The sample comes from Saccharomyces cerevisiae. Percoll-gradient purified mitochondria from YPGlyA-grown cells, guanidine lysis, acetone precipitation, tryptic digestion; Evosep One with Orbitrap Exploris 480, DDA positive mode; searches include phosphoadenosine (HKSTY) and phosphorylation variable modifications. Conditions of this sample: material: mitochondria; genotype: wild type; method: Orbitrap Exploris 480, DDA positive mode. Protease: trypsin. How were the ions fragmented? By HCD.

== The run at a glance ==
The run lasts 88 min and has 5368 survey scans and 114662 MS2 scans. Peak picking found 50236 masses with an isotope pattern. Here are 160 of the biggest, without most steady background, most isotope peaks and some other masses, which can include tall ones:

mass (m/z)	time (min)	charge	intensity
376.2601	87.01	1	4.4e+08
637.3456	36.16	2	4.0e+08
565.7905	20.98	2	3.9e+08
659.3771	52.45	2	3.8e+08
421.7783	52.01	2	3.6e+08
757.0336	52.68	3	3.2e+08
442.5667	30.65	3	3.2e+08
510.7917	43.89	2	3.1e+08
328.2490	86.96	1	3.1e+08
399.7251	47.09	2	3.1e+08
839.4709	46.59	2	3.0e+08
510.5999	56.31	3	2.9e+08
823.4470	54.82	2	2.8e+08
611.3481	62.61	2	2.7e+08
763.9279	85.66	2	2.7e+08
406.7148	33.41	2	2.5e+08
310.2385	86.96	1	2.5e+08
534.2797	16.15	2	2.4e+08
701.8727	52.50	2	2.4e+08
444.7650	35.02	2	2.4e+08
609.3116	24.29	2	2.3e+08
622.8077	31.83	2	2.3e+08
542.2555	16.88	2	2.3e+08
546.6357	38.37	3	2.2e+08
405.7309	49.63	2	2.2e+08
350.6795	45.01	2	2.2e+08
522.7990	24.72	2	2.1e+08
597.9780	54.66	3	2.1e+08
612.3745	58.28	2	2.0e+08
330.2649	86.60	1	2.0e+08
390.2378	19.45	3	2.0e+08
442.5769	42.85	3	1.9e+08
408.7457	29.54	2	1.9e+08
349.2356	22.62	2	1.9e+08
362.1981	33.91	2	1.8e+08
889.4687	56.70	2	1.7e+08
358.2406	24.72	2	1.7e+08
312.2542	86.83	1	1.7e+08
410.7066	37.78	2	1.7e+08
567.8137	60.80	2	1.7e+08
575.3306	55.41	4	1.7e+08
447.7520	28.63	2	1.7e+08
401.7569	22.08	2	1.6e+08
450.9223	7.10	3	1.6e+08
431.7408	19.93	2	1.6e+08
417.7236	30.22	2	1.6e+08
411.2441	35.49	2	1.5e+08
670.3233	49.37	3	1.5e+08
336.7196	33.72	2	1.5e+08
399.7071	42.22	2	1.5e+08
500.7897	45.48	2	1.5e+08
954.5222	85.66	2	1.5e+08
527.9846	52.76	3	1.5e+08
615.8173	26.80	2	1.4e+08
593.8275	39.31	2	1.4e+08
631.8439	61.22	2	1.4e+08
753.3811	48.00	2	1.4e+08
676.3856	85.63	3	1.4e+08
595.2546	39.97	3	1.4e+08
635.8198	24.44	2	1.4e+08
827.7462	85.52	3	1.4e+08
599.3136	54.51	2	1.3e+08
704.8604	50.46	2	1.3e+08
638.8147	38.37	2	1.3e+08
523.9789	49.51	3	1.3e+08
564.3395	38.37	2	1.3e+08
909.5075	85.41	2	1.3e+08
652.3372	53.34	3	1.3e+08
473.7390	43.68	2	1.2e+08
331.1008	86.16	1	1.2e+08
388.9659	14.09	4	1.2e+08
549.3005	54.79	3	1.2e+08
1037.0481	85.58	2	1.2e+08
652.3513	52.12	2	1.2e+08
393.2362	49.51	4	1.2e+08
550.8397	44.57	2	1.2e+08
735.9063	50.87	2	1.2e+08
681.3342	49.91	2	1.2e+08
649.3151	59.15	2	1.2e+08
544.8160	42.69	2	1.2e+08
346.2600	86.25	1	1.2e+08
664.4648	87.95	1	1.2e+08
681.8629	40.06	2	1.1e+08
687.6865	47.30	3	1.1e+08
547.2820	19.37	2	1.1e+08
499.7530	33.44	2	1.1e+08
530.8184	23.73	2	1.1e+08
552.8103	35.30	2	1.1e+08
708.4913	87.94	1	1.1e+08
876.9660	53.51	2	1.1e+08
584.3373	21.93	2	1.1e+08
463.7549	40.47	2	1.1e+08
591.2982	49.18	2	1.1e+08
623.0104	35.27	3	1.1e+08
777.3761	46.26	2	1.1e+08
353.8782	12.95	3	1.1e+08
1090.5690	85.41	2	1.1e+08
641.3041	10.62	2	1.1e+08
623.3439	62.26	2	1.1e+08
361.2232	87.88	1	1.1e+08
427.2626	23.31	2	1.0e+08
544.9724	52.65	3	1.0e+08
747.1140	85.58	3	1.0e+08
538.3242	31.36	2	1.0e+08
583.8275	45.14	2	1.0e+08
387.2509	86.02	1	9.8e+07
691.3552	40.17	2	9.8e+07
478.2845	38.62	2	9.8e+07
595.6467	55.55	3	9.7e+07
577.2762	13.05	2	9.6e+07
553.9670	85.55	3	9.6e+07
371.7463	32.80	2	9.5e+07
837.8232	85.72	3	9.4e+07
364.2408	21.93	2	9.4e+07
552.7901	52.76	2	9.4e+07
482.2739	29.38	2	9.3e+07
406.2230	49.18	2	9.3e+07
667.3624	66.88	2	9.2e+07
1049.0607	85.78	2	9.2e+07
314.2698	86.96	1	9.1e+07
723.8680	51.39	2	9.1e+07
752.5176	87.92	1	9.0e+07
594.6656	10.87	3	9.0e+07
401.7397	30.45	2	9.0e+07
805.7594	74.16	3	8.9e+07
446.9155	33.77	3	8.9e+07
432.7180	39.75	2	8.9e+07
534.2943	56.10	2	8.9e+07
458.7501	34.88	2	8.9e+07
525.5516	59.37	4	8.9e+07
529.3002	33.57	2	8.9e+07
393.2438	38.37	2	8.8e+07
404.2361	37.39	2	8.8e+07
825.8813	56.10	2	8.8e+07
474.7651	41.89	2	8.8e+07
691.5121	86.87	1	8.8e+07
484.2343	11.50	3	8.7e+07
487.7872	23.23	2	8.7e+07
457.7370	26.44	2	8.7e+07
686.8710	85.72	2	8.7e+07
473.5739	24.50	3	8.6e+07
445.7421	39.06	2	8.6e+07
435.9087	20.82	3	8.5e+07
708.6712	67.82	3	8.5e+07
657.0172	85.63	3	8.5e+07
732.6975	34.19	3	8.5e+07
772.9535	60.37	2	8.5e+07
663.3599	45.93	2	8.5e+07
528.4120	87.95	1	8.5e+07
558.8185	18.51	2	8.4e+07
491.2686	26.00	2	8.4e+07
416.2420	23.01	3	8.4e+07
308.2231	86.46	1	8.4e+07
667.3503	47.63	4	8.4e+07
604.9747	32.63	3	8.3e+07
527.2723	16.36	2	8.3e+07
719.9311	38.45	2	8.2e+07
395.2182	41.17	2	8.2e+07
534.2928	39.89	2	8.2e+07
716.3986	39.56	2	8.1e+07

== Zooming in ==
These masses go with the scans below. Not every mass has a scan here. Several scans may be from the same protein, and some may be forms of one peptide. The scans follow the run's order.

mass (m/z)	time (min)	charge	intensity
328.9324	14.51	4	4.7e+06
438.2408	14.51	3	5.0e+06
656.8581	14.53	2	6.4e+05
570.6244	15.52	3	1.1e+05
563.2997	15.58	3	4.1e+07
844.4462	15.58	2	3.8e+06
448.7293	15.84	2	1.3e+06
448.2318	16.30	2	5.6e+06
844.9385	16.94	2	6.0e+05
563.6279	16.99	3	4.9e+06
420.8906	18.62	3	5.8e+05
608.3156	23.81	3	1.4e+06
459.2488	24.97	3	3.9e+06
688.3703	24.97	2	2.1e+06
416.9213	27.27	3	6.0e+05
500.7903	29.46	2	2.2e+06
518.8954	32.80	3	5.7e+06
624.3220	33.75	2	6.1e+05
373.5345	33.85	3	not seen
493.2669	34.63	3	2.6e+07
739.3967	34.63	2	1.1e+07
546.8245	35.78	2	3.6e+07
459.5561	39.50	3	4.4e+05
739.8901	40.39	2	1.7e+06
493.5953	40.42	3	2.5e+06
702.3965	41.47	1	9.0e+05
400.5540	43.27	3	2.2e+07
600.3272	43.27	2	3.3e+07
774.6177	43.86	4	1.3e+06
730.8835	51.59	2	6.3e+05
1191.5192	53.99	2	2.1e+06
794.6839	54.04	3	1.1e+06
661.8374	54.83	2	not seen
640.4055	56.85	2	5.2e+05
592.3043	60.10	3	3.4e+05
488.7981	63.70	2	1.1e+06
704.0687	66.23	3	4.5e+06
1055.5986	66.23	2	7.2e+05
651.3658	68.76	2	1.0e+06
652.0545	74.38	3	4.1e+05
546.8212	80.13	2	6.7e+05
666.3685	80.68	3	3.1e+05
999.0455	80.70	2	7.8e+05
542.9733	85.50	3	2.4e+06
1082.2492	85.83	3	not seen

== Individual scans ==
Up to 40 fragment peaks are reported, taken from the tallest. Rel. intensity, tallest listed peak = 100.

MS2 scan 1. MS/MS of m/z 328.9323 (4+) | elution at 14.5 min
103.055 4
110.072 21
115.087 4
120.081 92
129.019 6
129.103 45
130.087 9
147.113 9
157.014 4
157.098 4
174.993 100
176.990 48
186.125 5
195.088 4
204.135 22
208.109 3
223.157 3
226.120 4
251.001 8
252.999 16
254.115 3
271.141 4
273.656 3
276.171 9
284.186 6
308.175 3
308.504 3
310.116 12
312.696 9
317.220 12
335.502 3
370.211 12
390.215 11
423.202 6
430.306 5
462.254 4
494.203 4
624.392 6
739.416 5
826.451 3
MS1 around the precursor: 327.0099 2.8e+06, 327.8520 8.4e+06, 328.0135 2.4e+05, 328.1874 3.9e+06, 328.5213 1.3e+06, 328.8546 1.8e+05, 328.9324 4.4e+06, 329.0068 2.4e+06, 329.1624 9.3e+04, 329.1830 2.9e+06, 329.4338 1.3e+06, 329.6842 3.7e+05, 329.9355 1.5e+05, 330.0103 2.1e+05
Matched peaks: 147.113 is y(1) +K; 204.135 is y(2) +G; 317.220 is y(3) +I; 430.306 is y(4) +I; 284.186 is y(5)++ +H; 624.392 is y(6) +G; 312.696 is y(6)++; 739.416 is y(7) +N[Deamidated]; 370.211 is y(7)++; 826.451 is y(8) +S; 462.254 is y(9)++ +P; 308.504 is y(9)+++; 276.171 is b(2) +FK; 390.215 is b(3) +N; 129.103 is y(1)-H2O; 130.087 is y(1)-NH3; 186.125 is y(2)-H2O; 195.088 is int(GH); 308.175 is int(GHI); 310.116 is int(N[Deamidated]GH); 423.202 is int(N[Deamidated]GHI); 494.203 is int(PSN[Deamidated]GH); 110.072 is Imm-H; 120.081 is Imm-F
ID: FKNPSN[Deamidated]GHIIGK
Est. probability: 99%
Source protein: Small ribosomal subunit protein mS23 (RSM25, P40496)

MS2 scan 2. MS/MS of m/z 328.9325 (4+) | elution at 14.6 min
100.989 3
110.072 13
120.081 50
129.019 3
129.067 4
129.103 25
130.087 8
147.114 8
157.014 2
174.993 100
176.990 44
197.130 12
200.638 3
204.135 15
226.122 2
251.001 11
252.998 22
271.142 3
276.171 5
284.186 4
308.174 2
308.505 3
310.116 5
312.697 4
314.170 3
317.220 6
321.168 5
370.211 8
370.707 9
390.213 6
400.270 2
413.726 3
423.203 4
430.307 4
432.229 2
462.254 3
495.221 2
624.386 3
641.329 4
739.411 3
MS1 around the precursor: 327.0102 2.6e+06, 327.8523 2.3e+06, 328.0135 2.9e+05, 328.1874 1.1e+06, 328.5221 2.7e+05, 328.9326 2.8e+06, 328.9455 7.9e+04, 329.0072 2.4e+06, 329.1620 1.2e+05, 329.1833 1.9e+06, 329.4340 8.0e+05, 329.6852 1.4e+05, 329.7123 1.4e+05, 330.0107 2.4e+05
The same precursor as scan 1 and at about the same time. The peaks in common include that scan's y(4), y(5)++, y(6), y(6)++, y(7), y(7)++, y(9)++ and y(9)+++.
Matched peaks: 147.114 is y(1) +K; 204.135 is y(2) +G; 317.220 is y(3) +I; 430.307 is y(4) +I; 284.186 is y(5)++ +H; 624.386 is y(6) +G; 312.697 is y(6)++; 739.411 is y(7) +N[Deamidated]; 370.211 is y(7)++; 413.726 is y(8)++ +S; 462.254 is y(9)++ +P; 308.505 is y(9)+++; 276.171 is b(2) +FK; 390.213 is b(3) +N; 129.103 is y(1)-H2O; 130.087 is y(1)-NH3; 308.174 is int(GHI); 310.116 is int(N[Deamidated]GH); 423.203 is int(N[Deamidated]GHI); 110.072 is Imm-H; 120.081 is Imm-F
ID: FKNPSN[Deamidated]GHIIGK
Est. probability: 99%
Source protein: Small ribosomal subunit protein mS23 (RSM25, P40496)

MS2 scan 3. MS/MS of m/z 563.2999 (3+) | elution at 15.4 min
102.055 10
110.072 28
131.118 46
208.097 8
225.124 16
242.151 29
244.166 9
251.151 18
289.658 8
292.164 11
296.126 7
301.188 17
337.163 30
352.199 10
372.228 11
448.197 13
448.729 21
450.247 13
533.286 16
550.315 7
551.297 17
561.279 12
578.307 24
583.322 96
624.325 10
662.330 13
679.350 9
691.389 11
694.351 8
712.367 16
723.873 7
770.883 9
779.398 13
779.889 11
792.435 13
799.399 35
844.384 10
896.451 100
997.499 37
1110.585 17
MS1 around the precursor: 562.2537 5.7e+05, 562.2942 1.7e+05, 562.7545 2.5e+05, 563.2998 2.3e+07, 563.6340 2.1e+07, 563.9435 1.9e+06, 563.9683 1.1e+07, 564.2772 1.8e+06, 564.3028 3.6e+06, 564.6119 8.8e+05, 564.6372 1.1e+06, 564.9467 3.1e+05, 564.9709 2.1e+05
Matched peaks: 244.166 is y(2) +PK; 301.188 is y(3) +G; 372.228 is y(4) +A; 583.322 is y(6) +PN; 292.164 is y(6)++; 712.367 is y(7) +E; 799.399 is y(8) +S; 896.451 is y(9) +P; 448.729 is y(9)++; 997.499 is y(10) +T; 1110.585 is y(11) +L; 624.325 is y(12)++ +H; 723.873 is y(14)++ +AQ; 242.151 is b(2) +LQ; 578.307 is b(5) +AQH; 289.658 is b(5)++; 691.389 is b(6) +L; 792.435 is b(7) +T; 694.351 is b(13)++; 679.350 is y(13)-H2O++; 225.124 is b(2)-NH3; 561.279 is b(5)-NH3; 550.315 is a(5); 251.151 is int(HL); 337.163 is int(AQH); 352.199 is int(HLT); 450.247 is int(AQHL); 102.055 is Imm-E; 110.072 is Imm-H
ID: LQAQHLTPSEPNAGPK
Est. probability: 99%
Source protein: Succinate/fumarate mitochondrial transporter (SFC1, P33303)

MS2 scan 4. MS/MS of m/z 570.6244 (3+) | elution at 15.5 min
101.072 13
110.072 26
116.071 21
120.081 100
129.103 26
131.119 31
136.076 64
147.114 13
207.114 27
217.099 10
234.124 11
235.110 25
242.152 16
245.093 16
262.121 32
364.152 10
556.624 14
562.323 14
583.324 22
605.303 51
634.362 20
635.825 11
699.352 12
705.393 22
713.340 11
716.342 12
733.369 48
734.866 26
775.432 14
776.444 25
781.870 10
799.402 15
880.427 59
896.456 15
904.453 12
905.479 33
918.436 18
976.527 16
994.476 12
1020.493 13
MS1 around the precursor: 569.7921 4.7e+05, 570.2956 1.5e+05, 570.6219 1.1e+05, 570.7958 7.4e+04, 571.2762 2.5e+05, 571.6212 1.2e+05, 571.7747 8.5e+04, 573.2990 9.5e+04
Matched peaks: 147.114 is y(1) +K; 583.324 is y(6); 918.436 is y(9) +PSE[Cation:Na]; 699.352 is y(13)++; 734.866 is y(14)++ +A; 242.152 is b(2) +LQ; 976.527 is b(9); 129.103 is y(1)-H2O; 716.342 is y(7)-H2O; 101.072 is Imm-Q; 110.072 is Imm-H
ID: LQAQHLTPSEPNAGPK plus a sodium ion in place of a proton (+21.982 Da), site not determined
Est. probability: 40%
Source protein: Succinate/fumarate mitochondrial transporter (SFC1, P33303), if the peptide is right

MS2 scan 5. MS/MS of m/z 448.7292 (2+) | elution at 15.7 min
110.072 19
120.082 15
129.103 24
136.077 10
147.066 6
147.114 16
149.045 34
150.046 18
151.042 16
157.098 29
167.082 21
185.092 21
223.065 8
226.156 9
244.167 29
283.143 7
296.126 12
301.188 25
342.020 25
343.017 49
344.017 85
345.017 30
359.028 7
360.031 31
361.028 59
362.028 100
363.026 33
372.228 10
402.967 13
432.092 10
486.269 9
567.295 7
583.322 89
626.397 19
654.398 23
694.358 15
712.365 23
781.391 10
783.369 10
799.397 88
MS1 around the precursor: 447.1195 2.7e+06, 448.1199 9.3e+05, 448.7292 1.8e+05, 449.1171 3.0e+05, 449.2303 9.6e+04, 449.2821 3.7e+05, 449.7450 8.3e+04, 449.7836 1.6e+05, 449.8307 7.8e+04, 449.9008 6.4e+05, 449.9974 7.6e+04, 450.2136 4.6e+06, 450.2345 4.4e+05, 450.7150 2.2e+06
Relative to scan 3, this peptide measures about 791.43 Da lighter. Recurring here: that scan's y(2), y(3), y(4), y(6), y(7) and y(8).
Matched peaks: 147.114 is y(1) +K; 244.167 is y(2) +P; 301.188 is y(3) +G; 372.228 is y(4) +A; 486.269 is y(5) +N; 583.322 is y(6) +P; 712.365 is y(7) +E; 799.397 is y(8) +S; 185.092 is b(2) +PS; 129.103 is y(1)-H2O; 226.156 is y(2)-H2O; 694.358 is y(7)-H2O; 781.391 is y(8)-H2O; 167.082 is b(2)-H2O; 296.126 is b(3)-H2O; 157.098 is a(2); 283.143 is int(PNA)
ID: PSEPNAGPK
Est. probability: 99%
Source protein: Succinate/fumarate mitochondrial transporter (SFC1, P33303)

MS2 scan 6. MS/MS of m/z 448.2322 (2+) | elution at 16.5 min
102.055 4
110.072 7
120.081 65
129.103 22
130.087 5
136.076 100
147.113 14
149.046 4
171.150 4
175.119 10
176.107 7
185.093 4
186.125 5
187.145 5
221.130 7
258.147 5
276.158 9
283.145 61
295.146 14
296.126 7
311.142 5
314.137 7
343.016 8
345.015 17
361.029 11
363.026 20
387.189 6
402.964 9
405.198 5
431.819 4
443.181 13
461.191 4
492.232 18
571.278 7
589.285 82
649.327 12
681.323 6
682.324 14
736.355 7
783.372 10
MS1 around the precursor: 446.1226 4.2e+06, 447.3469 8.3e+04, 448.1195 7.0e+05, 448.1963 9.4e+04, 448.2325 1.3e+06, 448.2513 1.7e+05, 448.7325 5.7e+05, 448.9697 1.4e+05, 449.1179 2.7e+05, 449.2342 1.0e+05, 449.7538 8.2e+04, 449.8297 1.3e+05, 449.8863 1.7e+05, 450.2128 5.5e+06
Matched peaks: 175.119 is y(1) +R; 681.323 is y(5); 187.145 is a(2); 102.055 is Imm-E; 136.076 is Imm-Y
ID: LTYVEDR
Est. probability: 55%
Not ruled out: TLGEGSFGK (10%)
Source protein: Small ribosomal subunit protein mS23 (RSM25, P40496), if the peptide is right

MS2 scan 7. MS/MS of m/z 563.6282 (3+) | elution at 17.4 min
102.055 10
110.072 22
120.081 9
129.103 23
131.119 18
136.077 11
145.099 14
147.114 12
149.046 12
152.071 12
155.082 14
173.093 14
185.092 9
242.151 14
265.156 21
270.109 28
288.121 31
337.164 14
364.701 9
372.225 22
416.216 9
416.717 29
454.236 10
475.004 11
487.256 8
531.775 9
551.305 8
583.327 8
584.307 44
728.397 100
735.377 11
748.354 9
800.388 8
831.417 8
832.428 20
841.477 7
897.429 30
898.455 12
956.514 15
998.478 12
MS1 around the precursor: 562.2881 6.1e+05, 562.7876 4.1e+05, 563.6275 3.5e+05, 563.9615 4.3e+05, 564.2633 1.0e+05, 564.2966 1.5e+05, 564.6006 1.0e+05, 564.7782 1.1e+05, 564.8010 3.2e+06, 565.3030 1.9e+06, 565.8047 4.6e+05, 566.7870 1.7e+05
Compared with scan 3, the neutral mass is about 0.98 Da heavier. Shared peaks include scan 3's b(2) and y(4). Shifted by that mass: scan 3's y(6) to 584.307, y(8) to 800.388, y(9) to 897.429, y(10) to 998.478.
Matched peaks: 147.114 is y(1) +K; 372.225 is y(4) +AGP; 487.256 is y(5) +N[Deamidated]; 584.307 is y(6) +P; 800.388 is y(8) +SE; 897.429 is y(9) +P; 998.478 is y(10) +T; 242.151 is b(2) +LQ; 129.103 is y(1)-H2O; 337.164 is int(AQH); 102.055 is Imm-E; 110.072 is Imm-H
ID: LQAQHLTPSEPN[Deamidated]AGPK
Est. probability: 98%
Source protein: Succinate/fumarate mitochondrial transporter (SFC1, P33303)

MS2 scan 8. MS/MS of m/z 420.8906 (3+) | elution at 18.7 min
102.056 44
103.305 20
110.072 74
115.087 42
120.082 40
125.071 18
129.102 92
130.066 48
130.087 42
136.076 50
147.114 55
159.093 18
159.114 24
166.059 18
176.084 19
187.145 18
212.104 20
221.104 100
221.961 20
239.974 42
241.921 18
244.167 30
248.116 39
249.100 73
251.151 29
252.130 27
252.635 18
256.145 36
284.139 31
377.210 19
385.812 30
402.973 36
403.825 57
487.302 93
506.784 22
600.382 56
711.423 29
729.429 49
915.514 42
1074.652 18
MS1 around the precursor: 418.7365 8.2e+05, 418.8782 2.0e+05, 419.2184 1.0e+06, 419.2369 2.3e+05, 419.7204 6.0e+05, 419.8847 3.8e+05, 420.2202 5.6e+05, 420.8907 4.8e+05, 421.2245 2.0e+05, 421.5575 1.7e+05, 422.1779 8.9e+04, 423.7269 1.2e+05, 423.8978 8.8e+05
Matched peaks: 147.114 is y(1) +K; 244.167 is y(2) +P; 487.302 is y(4) +SR; 600.382 is y(5) +L; 729.429 is y(6) +E; 915.514 is y(7) +W; 506.784 is y(8)++ +P; 249.100 is b(2) +[Gln->pyro-Glu]-QH; 129.102 is y(1)-H2O; 130.087 is y(1)-NH3; 711.423 is y(6)-H2O; 221.104 is a(2); 256.145 is int(PW-CO); 284.139 is int(PW); 102.056 is Imm-E; 110.072 is Imm-H; 159.093 is Imm-W
ID: [Gln->pyro-Glu]-QHPWELSRPK
Est. probability: 99%
Source protein: Small ribosomal subunit protein mS23 (RSM25, P40496)

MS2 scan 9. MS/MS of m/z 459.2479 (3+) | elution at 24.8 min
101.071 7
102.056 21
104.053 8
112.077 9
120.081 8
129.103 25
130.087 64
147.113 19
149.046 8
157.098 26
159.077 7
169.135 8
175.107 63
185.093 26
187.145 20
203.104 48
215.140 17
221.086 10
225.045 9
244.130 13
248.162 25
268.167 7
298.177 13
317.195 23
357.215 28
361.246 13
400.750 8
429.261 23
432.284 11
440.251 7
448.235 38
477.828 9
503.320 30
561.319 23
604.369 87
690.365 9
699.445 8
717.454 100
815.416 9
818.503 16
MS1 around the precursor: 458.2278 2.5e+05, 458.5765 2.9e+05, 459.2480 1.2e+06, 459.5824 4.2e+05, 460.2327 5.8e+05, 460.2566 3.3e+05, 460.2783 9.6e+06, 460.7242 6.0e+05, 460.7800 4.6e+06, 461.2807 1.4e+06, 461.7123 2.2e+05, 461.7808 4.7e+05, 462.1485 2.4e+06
Matched peaks: 317.195 is y(3) +AAR; 448.235 is y(4) +M; 561.319 is y(5) +L; 690.365 is y(6) +E; 815.416 is b(7); 102.056 is Imm-E; 104.053 is Imm-M
ID: KVVEETELMAAR
Est. probability: 90%
Source protein: Small ribosomal subunit protein mS23 (RSM25, P40496)

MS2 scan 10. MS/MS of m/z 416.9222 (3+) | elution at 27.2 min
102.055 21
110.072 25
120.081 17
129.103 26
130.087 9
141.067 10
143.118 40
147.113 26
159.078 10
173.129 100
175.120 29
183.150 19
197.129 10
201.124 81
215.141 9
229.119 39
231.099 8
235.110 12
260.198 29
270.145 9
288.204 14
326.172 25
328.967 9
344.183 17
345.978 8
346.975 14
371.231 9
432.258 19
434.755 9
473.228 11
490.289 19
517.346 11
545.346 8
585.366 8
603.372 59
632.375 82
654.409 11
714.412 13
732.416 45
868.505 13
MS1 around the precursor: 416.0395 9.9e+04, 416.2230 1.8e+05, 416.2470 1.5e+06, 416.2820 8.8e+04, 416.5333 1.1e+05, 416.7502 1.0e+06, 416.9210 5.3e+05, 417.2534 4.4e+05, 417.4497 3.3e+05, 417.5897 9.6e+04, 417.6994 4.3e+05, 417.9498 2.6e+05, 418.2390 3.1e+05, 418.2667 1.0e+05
Matched peaks: 175.120 is y(1) +R; 517.346 is y(4) +TLK; 654.409 is y(5) +H; 868.505 is y(7) +DV; 434.755 is y(7)++; 732.416 is b(7); 143.118 is a(2); 110.072 is Imm-H
ID: GIPIDVHTLKR
Est. probability: 90%
Source protein: ATPase expression protein 2, mitochondrial (AEP2, P22136)

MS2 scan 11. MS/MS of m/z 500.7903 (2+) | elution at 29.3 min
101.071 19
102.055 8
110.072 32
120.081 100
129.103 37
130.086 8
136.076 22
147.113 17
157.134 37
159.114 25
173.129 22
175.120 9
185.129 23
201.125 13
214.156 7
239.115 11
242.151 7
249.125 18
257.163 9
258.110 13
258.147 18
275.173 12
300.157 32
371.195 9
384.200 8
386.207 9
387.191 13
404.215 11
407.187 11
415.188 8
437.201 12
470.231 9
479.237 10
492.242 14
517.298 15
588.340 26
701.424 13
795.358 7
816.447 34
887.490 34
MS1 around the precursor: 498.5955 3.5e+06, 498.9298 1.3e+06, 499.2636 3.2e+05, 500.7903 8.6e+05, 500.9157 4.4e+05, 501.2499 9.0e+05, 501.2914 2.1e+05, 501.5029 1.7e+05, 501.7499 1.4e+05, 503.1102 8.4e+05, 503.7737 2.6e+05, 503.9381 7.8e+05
Matched peaks: 147.113 is y(1) +K; 404.215 is y(3) +QE; 517.298 is y(4) +L; 588.340 is y(5) +A; 701.424 is y(6) +L; 816.447 is y(7) +D; 887.490 is y(8) +A; 185.129 is b(2) +IA; 300.157 is b(3) +D; 129.103 is y(1)-H2O; 130.086 is y(1)-NH3; 258.147 is y(2)-H2O; 386.207 is y(3)-H2O; 387.191 is y(3)-NH3; 157.134 is a(2); 371.195 is int(LQE); 101.071 is Imm-Q; 102.055 is Imm-E
ID: IADLALQEK
Est. probability: 98%
Source protein: ATPase expression protein 2, mitochondrial (AEP2, P22136)

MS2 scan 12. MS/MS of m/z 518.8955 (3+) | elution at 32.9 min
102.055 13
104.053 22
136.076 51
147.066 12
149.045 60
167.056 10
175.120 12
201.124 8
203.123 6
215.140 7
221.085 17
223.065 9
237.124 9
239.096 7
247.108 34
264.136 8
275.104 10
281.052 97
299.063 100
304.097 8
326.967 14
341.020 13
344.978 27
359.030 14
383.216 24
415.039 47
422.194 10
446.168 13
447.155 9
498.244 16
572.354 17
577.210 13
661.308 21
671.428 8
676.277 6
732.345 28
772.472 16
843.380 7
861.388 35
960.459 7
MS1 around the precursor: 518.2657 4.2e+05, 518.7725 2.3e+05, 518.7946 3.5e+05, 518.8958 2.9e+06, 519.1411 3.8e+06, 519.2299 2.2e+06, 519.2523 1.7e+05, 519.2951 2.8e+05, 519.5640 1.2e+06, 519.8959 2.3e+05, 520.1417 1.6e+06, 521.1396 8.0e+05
Matched peaks: 175.120 is y(1) +R; 383.216 is y(3) +HA; 498.244 is y(4) +D; 661.308 is y(5) +Y; 732.345 is y(6) +A; 861.388 is y(7) +E; 960.459 is y(8) +V; 843.380 is y(7)-H2O; 422.194 is y(7)-H2O++; 275.104 is b(2)-NH3; 446.168 is b(4)-H2O; 447.155 is b(4)-NH3; 577.210 is b(5)-H2O; 676.277 is b(6)-H2O; 264.136 is a(2); 304.097 is int(GDM); 102.055 is Imm-E; 104.053 is Imm-M; 136.076 is Imm-Y
ID: QYGDMVEAYDHAR
Est. probability: 99%
Source protein: Small ribosomal subunit protein mS23 (RSM25, P40496)

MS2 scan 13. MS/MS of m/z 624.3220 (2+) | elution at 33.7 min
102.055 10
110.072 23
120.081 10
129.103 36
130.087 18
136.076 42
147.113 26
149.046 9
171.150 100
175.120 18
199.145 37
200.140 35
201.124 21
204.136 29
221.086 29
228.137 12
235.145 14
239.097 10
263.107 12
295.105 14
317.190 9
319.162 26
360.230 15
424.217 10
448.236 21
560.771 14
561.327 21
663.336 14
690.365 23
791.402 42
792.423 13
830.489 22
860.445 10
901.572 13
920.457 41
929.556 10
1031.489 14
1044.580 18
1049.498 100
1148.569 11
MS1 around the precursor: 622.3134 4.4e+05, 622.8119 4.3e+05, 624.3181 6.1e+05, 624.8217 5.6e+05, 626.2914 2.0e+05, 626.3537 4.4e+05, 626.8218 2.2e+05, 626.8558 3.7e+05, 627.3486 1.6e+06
Relative to scan 9, the neutral mass is about 128.09 Da lighter. Recurring here: that scan's y(3), y(4), y(5) and y(6).
Matched peaks: 175.120 is y(1) +R; 317.190 is y(3) +AA; 448.236 is y(4) +M; 561.327 is y(5) +L; 690.365 is y(6) +E; 791.402 is y(7) +T; 920.457 is y(8) +E; 1049.498 is y(9) +E; 1148.569 is y(10) +V; 199.145 is b(2) +VV; 1031.489 is y(9)-H2O; 171.150 is a(2); 102.055 is Imm-E
ID: VVEETELMAAR
Est. probability: 99%
Source protein: Small ribosomal subunit protein mS23 (RSM25, P40496)

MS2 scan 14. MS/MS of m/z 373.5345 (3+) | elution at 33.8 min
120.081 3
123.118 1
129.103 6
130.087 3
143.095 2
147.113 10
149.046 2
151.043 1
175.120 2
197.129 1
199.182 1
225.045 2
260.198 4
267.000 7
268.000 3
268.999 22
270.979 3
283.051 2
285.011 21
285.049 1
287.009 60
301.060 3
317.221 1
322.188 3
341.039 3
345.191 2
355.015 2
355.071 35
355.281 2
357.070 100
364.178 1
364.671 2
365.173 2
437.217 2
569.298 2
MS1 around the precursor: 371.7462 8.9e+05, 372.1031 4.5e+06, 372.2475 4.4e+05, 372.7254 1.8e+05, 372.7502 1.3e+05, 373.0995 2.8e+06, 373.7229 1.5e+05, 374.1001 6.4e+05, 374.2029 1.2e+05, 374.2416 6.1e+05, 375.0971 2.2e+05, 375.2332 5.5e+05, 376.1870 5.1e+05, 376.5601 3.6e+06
Matched peaks: 175.120 is y(1) +R; 322.188 is y(2) +F; 437.217 is y(3) +D; 569.298 is b(5); 120.081 is Imm-F
ID: KPEVDLDFR
Est. probability: 90%
Source protein: Lipid droplet hydrolase 1 (LDH1, P38139)

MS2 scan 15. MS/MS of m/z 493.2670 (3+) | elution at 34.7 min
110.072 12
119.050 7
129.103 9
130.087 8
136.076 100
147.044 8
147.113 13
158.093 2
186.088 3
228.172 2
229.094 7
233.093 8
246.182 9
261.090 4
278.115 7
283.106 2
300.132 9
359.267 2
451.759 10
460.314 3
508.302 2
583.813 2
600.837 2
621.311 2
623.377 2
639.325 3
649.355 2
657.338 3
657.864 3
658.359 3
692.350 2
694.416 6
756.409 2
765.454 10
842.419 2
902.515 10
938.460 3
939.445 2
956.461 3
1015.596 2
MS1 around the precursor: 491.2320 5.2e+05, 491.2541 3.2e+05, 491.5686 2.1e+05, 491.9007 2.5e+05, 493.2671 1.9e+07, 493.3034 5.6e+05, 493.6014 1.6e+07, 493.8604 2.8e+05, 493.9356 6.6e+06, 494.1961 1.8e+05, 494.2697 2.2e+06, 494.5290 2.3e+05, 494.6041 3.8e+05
Matched peaks: 147.113 is y(1) +K; 246.182 is y(2) +V; 359.267 is y(3) +I; 460.314 is y(4) +T; 623.377 is y(5) +Y; 694.416 is y(6) +A; 765.454 is y(7) +A; 902.515 is y(8) +H; 451.759 is y(8)++; 1015.596 is y(9) +I; 508.302 is y(9)++; 600.837 is y(11)++ +NA; 657.864 is y(12)++ +N; 278.115 is b(2) +YN; 129.103 is y(1)-H2O; 130.087 is y(1)-NH3; 228.172 is y(2)-H2O; 649.355 is y(12)-NH3++; 261.090 is b(2)-NH3; 657.338 is b(12)-H2O++; 158.093 is int(NA-CO); 186.088 is int(NA); 229.094 is int(NN); 300.132 is int(NNA); 110.072 is Imm-H; 136.076 is Imm-Y; 658.359 is y(12)++ iso1
ID: YNNAIHAAYTIVK
Est. probability: 99%
Source protein: Succinate/fumarate mitochondrial transporter (SFC1, P33303)

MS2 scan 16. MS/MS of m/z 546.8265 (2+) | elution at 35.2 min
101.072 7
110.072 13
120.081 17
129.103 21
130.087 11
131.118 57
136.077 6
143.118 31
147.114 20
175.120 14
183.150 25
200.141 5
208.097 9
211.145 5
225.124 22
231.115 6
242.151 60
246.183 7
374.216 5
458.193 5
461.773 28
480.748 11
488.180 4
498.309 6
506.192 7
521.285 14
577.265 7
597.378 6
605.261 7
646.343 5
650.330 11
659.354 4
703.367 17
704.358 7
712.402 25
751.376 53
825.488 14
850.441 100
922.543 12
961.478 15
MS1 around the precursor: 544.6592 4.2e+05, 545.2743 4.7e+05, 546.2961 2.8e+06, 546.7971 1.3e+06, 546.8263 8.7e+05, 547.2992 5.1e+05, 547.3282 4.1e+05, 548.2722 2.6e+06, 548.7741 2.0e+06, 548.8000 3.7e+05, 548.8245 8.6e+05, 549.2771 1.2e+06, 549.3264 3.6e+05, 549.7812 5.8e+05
Matched peaks: 147.114 is y(1) +K; 498.309 is y(4) +HTL; 597.378 is y(5) +V; 712.402 is y(6) +D; 825.488 is y(7) +I; 922.543 is y(8) +P; 461.773 is y(8)++; 129.103 is y(1)-H2O; 130.087 is y(1)-NH3; 143.118 is a(2); 110.072 is Imm-H
ID: GIPIDVHTLK
Est. probability: 99%
Source protein: ATPase expression protein 2, mitochondrial (AEP2, P22136)

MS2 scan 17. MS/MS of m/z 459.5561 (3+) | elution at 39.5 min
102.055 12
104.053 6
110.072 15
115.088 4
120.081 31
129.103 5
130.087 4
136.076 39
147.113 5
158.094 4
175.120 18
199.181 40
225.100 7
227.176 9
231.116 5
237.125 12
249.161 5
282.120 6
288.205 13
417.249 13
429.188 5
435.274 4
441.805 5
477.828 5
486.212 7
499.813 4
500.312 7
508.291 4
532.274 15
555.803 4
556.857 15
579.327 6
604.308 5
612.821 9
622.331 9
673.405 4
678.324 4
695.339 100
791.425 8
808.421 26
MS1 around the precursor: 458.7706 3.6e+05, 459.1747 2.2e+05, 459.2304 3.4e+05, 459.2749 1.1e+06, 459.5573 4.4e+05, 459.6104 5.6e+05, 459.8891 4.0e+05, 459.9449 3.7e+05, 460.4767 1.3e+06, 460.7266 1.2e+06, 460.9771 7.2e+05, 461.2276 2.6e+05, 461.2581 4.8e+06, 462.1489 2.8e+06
Matched peaks: 147.113 is y(1) +K; 622.331 is y(5); 129.103 is y(1)-H2O; 130.087 is y(1)-NH3; 102.055 is a(1); 120.081 is Imm-F; 136.076 is Imm-Y
ID: EFIDSYGFDRK
Est. probability: 60%
Source protein: ATPase expression protein 2, mitochondrial (AEP2, P22136), if the peptide is right

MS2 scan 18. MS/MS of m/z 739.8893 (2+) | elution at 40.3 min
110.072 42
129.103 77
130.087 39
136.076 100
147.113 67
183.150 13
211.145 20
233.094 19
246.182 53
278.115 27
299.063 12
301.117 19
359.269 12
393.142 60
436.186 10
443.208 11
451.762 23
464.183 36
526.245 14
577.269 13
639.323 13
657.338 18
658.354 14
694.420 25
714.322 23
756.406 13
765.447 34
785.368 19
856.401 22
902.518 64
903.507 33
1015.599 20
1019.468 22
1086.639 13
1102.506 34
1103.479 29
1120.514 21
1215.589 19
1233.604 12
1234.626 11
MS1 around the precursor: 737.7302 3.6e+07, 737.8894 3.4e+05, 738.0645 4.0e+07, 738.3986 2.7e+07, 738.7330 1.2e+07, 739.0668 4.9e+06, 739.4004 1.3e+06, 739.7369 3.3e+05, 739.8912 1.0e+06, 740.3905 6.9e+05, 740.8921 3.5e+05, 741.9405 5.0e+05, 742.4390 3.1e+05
Relative to scan 15, this peptide measures about 0.98 Da heavier. The peaks in common include scan 15's y(1), y(2), y(3), y(6), y(7), y(8), y(8)++ and y(9). Shifted by that mass, divided by the ion's charge: scan 15's y(12)++ to 658.354.
Matched peaks: 147.113 is y(1) +K; 246.182 is y(2) +V; 359.269 is y(3) +I; 694.420 is y(6) +AYT; 765.447 is y(7) +A; 902.518 is y(8) +H; 451.762 is y(8)++; 1015.599 is y(9) +I; 1086.639 is y(10) +A; 658.354 is y(12)++ +NN[Deamidated]; 278.115 is b(2) +YN; 393.142 is b(3) +N[Deamidated]; 464.183 is b(4) +A; 577.269 is b(5) +I; 714.322 is b(6) +H; 785.368 is b(7) +A; 856.401 is b(8) +A; 1019.468 is b(9) +Y; 1120.514 is b(10) +T; 1233.604 is b(11) +I; 129.103 is y(1)-H2O; 130.087 is y(1)-NH3; 1102.506 is b(10)-H2O; 1103.479 is b(10)-NH3; 1215.589 is b(11)-H2O; 436.186 is a(4); 301.117 is int(NN[Deamidated]A); 443.208 is int(HAAY); 110.072 is Imm-H; 136.076 is Imm-Y
ID: YNN[Deamidated]AIHAAYTIVK
Est. probability: 95%
Source protein: Succinate/fumarate mitochondrial transporter (SFC1, P33303)

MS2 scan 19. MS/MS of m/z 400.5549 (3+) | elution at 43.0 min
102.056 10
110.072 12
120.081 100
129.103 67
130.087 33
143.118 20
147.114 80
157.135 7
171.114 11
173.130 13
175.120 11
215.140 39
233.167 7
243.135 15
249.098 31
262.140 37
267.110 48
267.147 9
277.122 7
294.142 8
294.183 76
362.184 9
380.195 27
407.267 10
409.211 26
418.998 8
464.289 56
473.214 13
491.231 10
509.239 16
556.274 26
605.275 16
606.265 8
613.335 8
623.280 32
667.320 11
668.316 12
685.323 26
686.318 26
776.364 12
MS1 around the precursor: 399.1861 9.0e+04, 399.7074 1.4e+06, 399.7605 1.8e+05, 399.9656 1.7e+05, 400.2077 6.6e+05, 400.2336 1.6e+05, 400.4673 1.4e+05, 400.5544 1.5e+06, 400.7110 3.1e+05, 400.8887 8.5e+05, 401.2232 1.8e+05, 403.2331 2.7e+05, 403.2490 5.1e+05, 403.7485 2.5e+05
Matched peaks: 147.114 is y(1) +K; 294.183 is y(2) +F; 407.267 is y(3) +I; 464.289 is y(4) +G; 267.110 is b(2) +EH; 380.195 is b(3) +L; 509.239 is b(4) +E; 623.280 is b(5) +N; 129.103 is y(1)-H2O; 130.087 is y(1)-NH3; 249.098 is b(2)-H2O; 362.184 is b(3)-H2O; 491.231 is b(4)-H2O; 605.275 is b(5)-H2O; 776.364 is b(7)-NH3; 102.056 is a(1); 143.118 is int(LG-CO); 171.114 is int(LG); 215.140 is int(LE-CO); 243.135 is int(LE); 110.072 is Imm-H; 120.081 is Imm-F
ID: EHLENLGIFK
Est. probability: 99%
Source protein: Succinate/fumarate mitochondrial transporter (SFC1, P33303)

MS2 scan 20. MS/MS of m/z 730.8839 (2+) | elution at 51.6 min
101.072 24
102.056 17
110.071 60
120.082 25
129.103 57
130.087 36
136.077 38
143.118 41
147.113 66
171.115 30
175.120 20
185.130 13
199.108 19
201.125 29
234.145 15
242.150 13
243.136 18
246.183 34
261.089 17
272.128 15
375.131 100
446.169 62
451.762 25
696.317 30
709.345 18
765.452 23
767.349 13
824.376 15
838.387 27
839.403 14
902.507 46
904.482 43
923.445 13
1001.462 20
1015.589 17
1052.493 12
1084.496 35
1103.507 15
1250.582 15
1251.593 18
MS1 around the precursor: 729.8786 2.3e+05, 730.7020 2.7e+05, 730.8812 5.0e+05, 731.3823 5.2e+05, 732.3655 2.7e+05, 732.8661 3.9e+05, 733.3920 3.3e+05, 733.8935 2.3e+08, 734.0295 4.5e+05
Relative to scan 15, the neutral mass is about 17.03 Da lighter. Recurring here: that scan's y(1), y(2), y(7), y(8), y(8)++ and y(9). Shifted by that mass: that scan's b(2) to 261.089.
Matched peaks: 147.113 is y(1) +K; 246.183 is y(2) +V; 765.452 is y(7); 902.507 is y(8) +H; 451.762 is y(8)++; 1015.589 is y(9) +I; 261.089 is b(2) +YN[Ammonia-loss]; 375.131 is b(3) +N; 446.169 is b(4) +A; 696.317 is b(6) +IH; 767.349 is b(7) +A; 838.387 is b(8) +A; 1001.462 is b(9) +Y; 129.103 is y(1)-H2O; 130.087 is y(1)-NH3; 1084.496 is b(10)-H2O; 185.130 is int(AI); 110.071 is Imm-H; 136.077 is Imm-Y
ID: YN[Ammonia-loss]NAIHAAYTIVK
Est. probability: 55%
Not ruled out: YNN[Ammonia-loss]AIHAAYTIVK (15%)
Source protein: Succinate/fumarate mitochondrial transporter (SFC1, P33303), if the peptide is right

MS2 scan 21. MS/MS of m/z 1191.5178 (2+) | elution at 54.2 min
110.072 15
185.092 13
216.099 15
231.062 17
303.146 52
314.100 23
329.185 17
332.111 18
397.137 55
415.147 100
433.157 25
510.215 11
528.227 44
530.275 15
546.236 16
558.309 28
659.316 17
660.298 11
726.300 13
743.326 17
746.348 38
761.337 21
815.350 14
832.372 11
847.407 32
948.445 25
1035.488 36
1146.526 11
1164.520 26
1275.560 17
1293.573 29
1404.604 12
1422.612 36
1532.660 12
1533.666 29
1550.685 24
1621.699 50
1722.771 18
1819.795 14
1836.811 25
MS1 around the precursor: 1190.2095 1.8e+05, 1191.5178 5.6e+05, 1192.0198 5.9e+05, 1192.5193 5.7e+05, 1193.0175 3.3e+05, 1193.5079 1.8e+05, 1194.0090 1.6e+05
Matched peaks: 303.146 is y(2) +HF; 530.275 is y(4) +NL; 659.316 is y(5) +E; 746.348 is y(6) +S; 847.407 is y(7) +T; 948.445 is y(8) +T; 1035.488 is y(9) +S; 1164.520 is y(10) +E; 1293.573 is y(11) +E; 1422.612 is y(12) +E; 1550.685 is y(13) +Q; 1621.699 is y(14) +A; 1722.771 is y(15) +T; 1836.811 is y(16) +N; 231.062 is b(2) +DD; 332.111 is b(3) +T; 433.157 is b(4) +T; 546.236 is b(5) +L; 761.337 is b(7) +NT; 832.372 is b(8) +A; 1146.526 is y(10)-H2O; 1275.560 is y(11)-H2O; 1404.604 is y(12)-H2O; 1532.660 is y(13)-H2O; 1819.795 is y(16)-NH3; 314.100 is b(3)-H2O; 415.147 is b(4)-H2O; 528.227 is b(5)-H2O; 743.326 is b(7)-H2O; 815.350 is b(8)-NH3; 216.099 is int(NT); 329.185 is int(TLN); 110.072 is Imm-H
ID: DDTTLNTAQEEESTTSENLHF
Est. probability: 99%
Source protein: Small ribosomal subunit protein mS23 (RSM25, P40496)

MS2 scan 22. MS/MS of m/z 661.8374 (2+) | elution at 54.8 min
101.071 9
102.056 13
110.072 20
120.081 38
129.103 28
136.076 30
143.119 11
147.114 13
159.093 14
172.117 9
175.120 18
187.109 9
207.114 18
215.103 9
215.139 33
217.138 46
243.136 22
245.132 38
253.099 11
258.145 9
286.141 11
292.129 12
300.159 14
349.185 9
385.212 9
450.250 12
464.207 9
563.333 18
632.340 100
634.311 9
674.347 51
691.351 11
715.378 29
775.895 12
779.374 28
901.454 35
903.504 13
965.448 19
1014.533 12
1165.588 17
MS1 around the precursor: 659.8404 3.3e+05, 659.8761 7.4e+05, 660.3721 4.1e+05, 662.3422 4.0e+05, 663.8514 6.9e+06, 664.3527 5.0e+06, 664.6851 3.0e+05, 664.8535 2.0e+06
Matched peaks: 175.120 is y(1) +R; 632.340 is y(6); 779.374 is y(7) +M[Oxidation]; 965.448 is y(8) +W; 245.132 is b(2) +ML; 715.378 is y(7)-CH4SO; 901.454 is y(8)-CH4SO; 1014.533 is y(9)-CH4SO; 217.138 is a(2); 286.141 is int(PST); 159.093 is Imm-W
ID: MLLWM[Oxidation]PSTTAR
Est. probability: 99%
Source protein: Mitochondrial transcription factor 1 (MTF1, P14908)

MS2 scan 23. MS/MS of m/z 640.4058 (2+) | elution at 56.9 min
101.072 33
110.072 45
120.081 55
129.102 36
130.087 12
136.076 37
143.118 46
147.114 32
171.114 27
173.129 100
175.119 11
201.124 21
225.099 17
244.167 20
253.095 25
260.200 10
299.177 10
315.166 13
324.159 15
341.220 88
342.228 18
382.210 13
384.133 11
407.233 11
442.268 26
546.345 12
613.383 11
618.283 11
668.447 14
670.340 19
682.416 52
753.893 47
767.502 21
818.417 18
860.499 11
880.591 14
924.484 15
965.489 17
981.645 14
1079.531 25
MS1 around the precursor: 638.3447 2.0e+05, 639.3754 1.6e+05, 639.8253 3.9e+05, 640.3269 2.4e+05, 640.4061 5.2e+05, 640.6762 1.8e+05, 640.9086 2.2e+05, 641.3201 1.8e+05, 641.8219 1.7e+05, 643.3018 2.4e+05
Matched peaks: 147.114 is y(1) +K; 244.167 is y(2) +P; 341.220 is y(3) +P; 442.268 is y(4) +T; 668.447 is y(6) +LL; 767.502 is y(7) +V; 880.591 is y(8) +L; 981.645 is y(9) +T; 171.114 is b(2) +AV; 299.177 is b(3) +Q; 129.102 is y(1)-H2O; 130.087 is y(1)-NH3; 546.345 is y(10)-H2O++; 382.210 is b(4)-H2O; 143.118 is a(2); 101.072 is Imm-Q
ID: AVQTLVLLTPPK
Est. probability: 99%
Source protein: Lipid droplet hydrolase 1 (LDH1, P38139)

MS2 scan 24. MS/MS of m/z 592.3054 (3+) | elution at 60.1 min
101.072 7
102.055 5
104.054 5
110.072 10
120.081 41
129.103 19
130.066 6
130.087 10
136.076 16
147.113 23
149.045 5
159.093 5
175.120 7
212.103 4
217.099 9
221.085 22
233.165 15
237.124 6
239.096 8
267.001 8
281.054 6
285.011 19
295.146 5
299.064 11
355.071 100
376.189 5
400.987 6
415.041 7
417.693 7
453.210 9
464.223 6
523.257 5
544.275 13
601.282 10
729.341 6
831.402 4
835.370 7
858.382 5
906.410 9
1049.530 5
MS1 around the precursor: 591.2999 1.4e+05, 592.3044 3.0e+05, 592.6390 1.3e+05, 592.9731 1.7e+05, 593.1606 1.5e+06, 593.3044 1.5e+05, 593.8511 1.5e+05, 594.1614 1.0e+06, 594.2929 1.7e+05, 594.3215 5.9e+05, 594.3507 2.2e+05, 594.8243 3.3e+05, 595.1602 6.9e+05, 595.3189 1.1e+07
Matched peaks: 147.113 is y(1) +K; 376.189 is y(3) +ND; 544.275 is y(5) +PA; 831.402 is y(7) +WT; 129.103 is y(1)-H2O; 130.087 is y(1)-NH3; 233.165 is a(2); 101.072 is Imm-Q; 110.072 is Imm-H; 120.081 is Imm-F; 159.093 is Imm-W
ID: LFQLSHFAWTPANDK
Est. probability: 90%
Source protein: ATPase expression protein 2, mitochondrial (AEP2, P22136)

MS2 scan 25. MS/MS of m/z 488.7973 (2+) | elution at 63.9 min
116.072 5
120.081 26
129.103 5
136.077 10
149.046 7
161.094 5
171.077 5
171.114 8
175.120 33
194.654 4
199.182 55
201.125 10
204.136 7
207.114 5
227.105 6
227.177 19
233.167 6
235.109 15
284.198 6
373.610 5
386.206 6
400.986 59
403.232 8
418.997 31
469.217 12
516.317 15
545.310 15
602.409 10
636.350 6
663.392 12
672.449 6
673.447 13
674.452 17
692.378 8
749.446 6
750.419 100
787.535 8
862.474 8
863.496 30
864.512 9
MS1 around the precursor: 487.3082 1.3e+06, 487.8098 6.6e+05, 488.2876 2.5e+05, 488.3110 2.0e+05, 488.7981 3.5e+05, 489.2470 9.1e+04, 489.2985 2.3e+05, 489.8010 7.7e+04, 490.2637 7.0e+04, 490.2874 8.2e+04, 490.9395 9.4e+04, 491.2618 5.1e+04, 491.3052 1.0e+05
Matched peaks: 175.120 is y(1) +R; 403.232 is y(3) +LD; 516.317 is y(4) +I; 663.392 is y(5) +F; 750.419 is y(6) +S; 863.496 is y(7) +L; 227.177 is b(2) +IL; 386.206 is y(3)-NH3; 199.182 is a(2); 201.125 is int(LS); 207.114 is int(SF-CO); 235.109 is int(SF); 120.081 is Imm-F
ID: ILSFILDR
Est. probability: 99%
Source protein: ATPase expression protein 2, mitochondrial (AEP2, P22136)

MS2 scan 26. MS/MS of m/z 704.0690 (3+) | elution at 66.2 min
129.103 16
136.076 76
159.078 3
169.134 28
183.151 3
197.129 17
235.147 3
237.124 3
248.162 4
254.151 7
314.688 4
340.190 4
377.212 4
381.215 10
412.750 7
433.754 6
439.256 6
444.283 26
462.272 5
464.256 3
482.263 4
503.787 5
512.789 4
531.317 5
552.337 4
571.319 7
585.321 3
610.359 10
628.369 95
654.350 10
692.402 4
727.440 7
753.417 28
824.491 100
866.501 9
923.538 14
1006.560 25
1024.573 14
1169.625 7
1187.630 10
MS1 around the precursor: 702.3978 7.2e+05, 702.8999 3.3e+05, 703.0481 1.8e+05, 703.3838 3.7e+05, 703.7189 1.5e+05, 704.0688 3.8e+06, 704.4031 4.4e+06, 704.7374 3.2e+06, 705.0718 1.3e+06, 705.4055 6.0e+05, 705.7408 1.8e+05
Matched peaks: 248.162 is y(2) +TK; 444.283 is y(4) +PV; 531.317 is y(5) +S; 628.369 is y(6) +P; 314.688 is y(6)++; 727.440 is y(7) +V; 824.491 is y(8) +P; 412.750 is y(8)++; 654.350 is b(6); 753.417 is b(7) +V; 377.212 is b(7)++; 866.501 is b(8) +L; 433.754 is b(8)++; 1024.573 is b(10) +GT; 512.789 is b(10)++; 1187.630 is b(11) +Y; 129.103 is y(1)-H2O; 610.359 is y(6)-H2O; 254.151 is b(5)-H2O++; 1006.560 is b(10)-H2O; 503.787 is b(10)-H2O++; 1169.625 is b(11)-H2O; 585.321 is b(11)-H2O++; 159.078 is a(2); 169.134 is int(VP-CO); 197.129 is int(VP); 340.190 is int(PIE); 381.215 is int(PVPS); 439.256 is int(PIEV); 482.263 is int(PSPVT); 136.076 is Imm-Y
ID: DAKPIEVLGTYVPVPSPVTK
Est. probability: 99%
Source protein: Small ribosomal subunit protein bS16m (MRPS16, Q02608)

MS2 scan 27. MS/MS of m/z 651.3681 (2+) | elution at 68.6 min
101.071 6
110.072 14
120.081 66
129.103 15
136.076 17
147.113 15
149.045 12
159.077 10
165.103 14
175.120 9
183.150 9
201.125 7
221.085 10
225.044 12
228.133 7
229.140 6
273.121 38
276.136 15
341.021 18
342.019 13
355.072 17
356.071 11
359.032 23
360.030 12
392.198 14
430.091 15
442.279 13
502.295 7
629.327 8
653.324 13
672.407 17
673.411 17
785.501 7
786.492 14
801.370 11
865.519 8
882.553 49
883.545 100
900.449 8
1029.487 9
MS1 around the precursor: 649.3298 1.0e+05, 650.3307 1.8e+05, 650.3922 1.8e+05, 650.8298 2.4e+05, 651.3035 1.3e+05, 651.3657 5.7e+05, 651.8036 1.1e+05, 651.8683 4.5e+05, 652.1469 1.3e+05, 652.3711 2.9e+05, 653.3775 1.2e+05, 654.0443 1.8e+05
Matched peaks: 175.120 is y(1) +R; 502.295 is y(4) +DVL; 672.407 is y(6) +GI; 882.553 is y(8) +PL; 159.077 is b(2) +TG; 273.121 is b(3) +N; 865.519 is y(8)-NH3; 120.081 is Imm-F
ID: TGNFPLGIDVLR
Est. probability: 99%
Source protein: ATPase expression protein 2, mitochondrial (AEP2, P22136)

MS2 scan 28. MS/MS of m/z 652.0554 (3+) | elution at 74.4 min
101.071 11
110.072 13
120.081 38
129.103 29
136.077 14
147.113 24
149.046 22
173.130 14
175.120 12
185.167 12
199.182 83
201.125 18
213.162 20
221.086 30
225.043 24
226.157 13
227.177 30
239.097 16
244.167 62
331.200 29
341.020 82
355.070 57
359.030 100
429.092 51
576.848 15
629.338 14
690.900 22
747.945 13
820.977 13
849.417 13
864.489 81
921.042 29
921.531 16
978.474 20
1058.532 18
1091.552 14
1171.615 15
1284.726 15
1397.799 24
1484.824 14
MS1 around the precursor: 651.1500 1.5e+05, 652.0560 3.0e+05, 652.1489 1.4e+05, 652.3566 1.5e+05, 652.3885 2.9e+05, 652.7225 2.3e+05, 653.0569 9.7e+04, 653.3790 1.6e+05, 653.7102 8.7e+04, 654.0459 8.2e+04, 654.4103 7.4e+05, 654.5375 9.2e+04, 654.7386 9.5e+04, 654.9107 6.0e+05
Matched peaks: 147.113 is y(1) +K; 244.167 is y(2) +P; 331.200 is y(3) +S; 576.848 is y(10)++; 690.900 is y(12)++ +LD; 820.977 is y(14)++ +FI; 864.489 is y(15)++ +S; 921.042 is y(16)++ +L; 227.177 is b(2) +IL; 1284.726 is b(11); 1397.799 is b(12) +I; 129.103 is y(1)-H2O; 226.157 is y(2)-H2O; 199.182 is a(2); 120.081 is Imm-F
ID: ILSFILDRNPDILLSPK
Est. probability: 99%
Source protein: ATPase expression protein 2, mitochondrial (AEP2, P22136)

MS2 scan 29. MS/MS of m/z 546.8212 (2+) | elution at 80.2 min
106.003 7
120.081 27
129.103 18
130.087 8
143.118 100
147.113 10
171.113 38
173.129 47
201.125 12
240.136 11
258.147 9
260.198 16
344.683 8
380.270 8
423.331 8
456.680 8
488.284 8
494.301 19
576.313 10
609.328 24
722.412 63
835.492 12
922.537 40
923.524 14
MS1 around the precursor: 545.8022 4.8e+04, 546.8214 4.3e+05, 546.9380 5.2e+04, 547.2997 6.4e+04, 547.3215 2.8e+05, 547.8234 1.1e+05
Matched peaks: 147.113 is y(1) +K; 260.198 is y(2) +I; 494.301 is y(4) +SF; 609.328 is y(5) +D; 722.412 is y(6) +L; 835.492 is y(7) +I; 922.537 is y(8) +S; 171.113 is b(2) +GL; 258.147 is b(3) +S; 129.103 is y(1)-H2O; 130.087 is y(1)-NH3; 240.136 is b(3)-H2O; 143.118 is a(2); 173.129 is int(LS-CO); 201.125 is int(LS); 120.081 is Imm-F
ID: GLSILDSFIK
Est. probability: 99%
Source protein: ATPase expression protein 2, mitochondrial (AEP2, P22136)

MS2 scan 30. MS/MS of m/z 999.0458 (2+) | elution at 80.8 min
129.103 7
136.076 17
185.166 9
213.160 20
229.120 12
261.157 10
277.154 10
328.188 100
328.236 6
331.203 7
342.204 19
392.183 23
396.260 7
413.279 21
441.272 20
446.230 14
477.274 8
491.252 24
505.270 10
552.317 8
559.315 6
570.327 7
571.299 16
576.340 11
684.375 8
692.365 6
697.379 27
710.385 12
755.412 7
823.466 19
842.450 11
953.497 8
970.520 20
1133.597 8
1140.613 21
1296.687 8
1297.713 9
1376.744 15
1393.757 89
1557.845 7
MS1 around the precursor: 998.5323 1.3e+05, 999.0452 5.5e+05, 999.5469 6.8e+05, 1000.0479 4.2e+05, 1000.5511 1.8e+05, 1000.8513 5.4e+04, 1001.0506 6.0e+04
Matched peaks: 261.157 is y(2) +NK; 571.299 is y(4) +FY; 684.375 is y(5) +I; 755.412 is y(6) +A; 842.450 is y(7) +S; 1140.613 is y(10) +GIQ; 1296.687 is y(12) +GV; 1393.757 is y(13) +P; 697.379 is y(13)++; 213.160 is b(2) +VL; 328.188 is b(3) +D; 441.272 is b(4) +L; 129.103 is y(1)-H2O; 1376.744 is y(13)-NH3; 185.166 is a(2); 413.279 is a(4); 229.120 is int(LD); 277.154 is int(LY); 342.204 is int(LDL); 392.183 is int(DLY); 505.270 is int(LDLY); 552.317 is int(PGVGIQ); 136.076 is Imm-Y
ID: VLDLYPGVGIQSAIFYNK
Est. probability: 99%
Source protein: Mitochondrial transcription factor 1 (MTF1, P14908)

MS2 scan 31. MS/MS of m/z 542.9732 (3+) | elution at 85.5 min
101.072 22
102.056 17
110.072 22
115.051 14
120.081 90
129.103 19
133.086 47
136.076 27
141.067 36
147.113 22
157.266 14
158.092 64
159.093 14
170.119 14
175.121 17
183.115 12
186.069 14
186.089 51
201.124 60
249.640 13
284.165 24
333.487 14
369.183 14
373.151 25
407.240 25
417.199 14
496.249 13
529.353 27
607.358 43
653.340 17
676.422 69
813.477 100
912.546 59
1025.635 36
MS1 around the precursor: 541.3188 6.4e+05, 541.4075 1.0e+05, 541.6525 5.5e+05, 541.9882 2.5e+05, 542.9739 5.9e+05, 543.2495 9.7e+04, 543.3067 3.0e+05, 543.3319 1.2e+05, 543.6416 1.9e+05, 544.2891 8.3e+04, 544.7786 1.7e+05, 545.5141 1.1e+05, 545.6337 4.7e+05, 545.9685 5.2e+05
Matched peaks: 175.121 is y(1) +R; 529.353 is y(4) +LQL; 676.422 is y(5) +F; 813.477 is y(6) +H; 407.240 is y(6)++; 912.546 is y(7) +V; 1025.635 is y(8) +I; 607.358 is y(10)++ +ST; 186.089 is b(2) +NA; 158.092 is a(2); 183.115 is int(IS-H2O); 201.124 is int(IS); 417.199 is int(DIST); 101.072 is Imm-Q; 110.072 is Imm-H; 120.081 is Imm-F
ID: NADISTIVHFLQLR
Est. probability: 99%
Source protein: ATPase expression protein 2, mitochondrial (AEP2, P22136)

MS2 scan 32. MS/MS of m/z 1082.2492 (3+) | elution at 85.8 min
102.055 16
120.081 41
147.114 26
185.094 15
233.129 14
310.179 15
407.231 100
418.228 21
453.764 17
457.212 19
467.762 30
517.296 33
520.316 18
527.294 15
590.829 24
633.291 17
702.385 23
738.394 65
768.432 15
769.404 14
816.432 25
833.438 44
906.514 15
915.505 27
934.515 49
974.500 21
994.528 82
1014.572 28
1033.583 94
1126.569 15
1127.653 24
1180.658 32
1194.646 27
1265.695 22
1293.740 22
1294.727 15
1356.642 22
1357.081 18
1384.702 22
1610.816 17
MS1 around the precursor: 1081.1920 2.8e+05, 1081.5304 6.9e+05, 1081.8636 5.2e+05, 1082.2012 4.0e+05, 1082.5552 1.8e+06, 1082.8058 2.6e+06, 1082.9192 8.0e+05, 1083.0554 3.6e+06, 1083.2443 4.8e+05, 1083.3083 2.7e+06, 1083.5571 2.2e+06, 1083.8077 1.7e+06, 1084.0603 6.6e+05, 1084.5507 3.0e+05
Matched peaks: 147.114 is y(1) +K; 702.385 is y(6); 816.432 is y(7) +N; 915.505 is y(8) +V; 1014.572 is y(9) +V; 1127.653 is y(10) +L; 102.055 is a(1); 120.081 is Imm-F
ID: ESGIVSTGNTFVAGVGAGITEAVLVVNPMEVVK
Est. probability: 60%
Source protein: Succinate/fumarate mitochondrial transporter (SFC1, P33303), if the peptide is right

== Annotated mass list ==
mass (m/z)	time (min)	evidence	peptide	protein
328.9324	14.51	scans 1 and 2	FKNPSN[Deamidated]GHIIGK	RSM25
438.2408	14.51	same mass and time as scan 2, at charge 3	FKNPSN[Deamidated]GHIIGK	RSM25
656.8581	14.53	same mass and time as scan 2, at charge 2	FKNPSN[Deamidated]GHIIGK	RSM25
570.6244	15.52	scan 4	LQAQHLTPSEPNAGPK with a sodium ion in place of a proton (+21.982 Da); the site is not settled (only a guess)	SFC1, if the peptide is right
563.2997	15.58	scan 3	LQAQHLTPSEPNAGPK	SFC1
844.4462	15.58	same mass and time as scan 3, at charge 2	LQAQHLTPSEPNAGPK	SFC1
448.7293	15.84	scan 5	PSEPNAGPK	SFC1
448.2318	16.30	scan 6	LTYVEDR (uncertain)	RSM25, if the peptide is right
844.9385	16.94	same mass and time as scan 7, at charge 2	LQAQHLTPSEPN[Deamidated]AGPK	SFC1
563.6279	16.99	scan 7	LQAQHLTPSEPN[Deamidated]AGPK	SFC1
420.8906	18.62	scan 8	[Gln->pyro-Glu]-QHPWELSRPK	RSM25
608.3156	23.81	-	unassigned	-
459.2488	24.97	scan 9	KVVEETELMAAR	RSM25
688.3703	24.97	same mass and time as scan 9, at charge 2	KVVEETELMAAR	RSM25
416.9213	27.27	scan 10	GIPIDVHTLKR	AEP2
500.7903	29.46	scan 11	IADLALQEK	AEP2
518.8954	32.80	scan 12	QYGDMVEAYDHAR	RSM25
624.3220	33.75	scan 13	VVEETELMAAR	RSM25
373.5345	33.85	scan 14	KPEVDLDFR	LDH1
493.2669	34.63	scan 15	YNNAIHAAYTIVK	SFC1
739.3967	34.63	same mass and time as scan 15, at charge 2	YNNAIHAAYTIVK	SFC1
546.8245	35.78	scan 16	GIPIDVHTLK	AEP2
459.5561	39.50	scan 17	EFIDSYGFDRK (uncertain)	AEP2, if the peptide is right
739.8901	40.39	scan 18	YNN[Deamidated]AIHAAYTIVK	SFC1
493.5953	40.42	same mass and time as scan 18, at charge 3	YNN[Deamidated]AIHAAYTIVK	SFC1
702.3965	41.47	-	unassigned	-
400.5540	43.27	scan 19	EHLENLGIFK	SFC1
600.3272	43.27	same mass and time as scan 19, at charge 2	EHLENLGIFK	SFC1
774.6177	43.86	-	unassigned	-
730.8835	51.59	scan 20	YN[Ammonia-loss]NAIHAAYTIVK (uncertain)	SFC1, if the peptide is right
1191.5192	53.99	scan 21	DDTTLNTAQEEESTTSENLHF	RSM25
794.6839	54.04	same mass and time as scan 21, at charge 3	DDTTLNTAQEEESTTSENLHF	RSM25
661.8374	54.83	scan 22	MLLWM[Oxidation]PSTTAR	MTF1
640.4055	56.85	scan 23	AVQTLVLLTPPK	LDH1
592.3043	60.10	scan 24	LFQLSHFAWTPANDK	AEP2
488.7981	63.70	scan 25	ILSFILDR	AEP2
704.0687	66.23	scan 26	DAKPIEVLGTYVPVPSPVTK	MRPS16
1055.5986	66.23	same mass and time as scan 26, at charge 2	DAKPIEVLGTYVPVPSPVTK	MRPS16
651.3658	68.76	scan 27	TGNFPLGIDVLR	AEP2
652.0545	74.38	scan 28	ILSFILDRNPDILLSPK	AEP2
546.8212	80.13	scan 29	GLSILDSFIK	AEP2
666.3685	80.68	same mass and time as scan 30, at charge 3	VLDLYPGVGIQSAIFYNK	MTF1
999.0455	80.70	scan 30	VLDLYPGVGIQSAIFYNK	MTF1
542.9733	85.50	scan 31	NADISTIVHFLQLR	AEP2
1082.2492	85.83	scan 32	ESGIVSTGNTFVAGVGAGITEAVLVVNPMEVVK (uncertain)	SFC1, if the peptide is right

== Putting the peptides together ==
- Scans 1, 2, 8, 9, 12, 13 and 21: 6 peptides of Small ribosomal subunit protein mS23 (RSM25, P40496). These scans cover residues 48-59, 111-120, 161-173, 223-234 and 244-264 of its 264 residues. Scan 6 may belong here too.
- Scans 3, 5, 7, 15, 18 and 19: 4 peptides of Succinate/fumarate mitochondrial transporter (SFC1, P33303). These scans cover residues 139-167 and 302-311 of its 322 residues. Scans 4, 20 and 32 may belong here too.
- Scans 10, 11, 16, 24, 25, 27, 28, 29 and 31: 9 peptides of ATPase expression protein 2, mitochondrial (AEP2, P22136). These scans cover residues 94-104, 222-252, 303-311, 386-395, 410-424 and 464-475 of its 580 residues. Scan 17 may belong here too.
- Scans 14 and 23: 2 peptides of Lipid droplet hydrolase 1 (LDH1, P38139). These scans cover residues 42-50 and 196-207 of its 375 residues.
- Scans 22 and 30: 2 peptides of Mitochondrial transcription factor 1 (MTF1, P14908). These scans cover residues 50-67 and 168-178 of its 341 residues.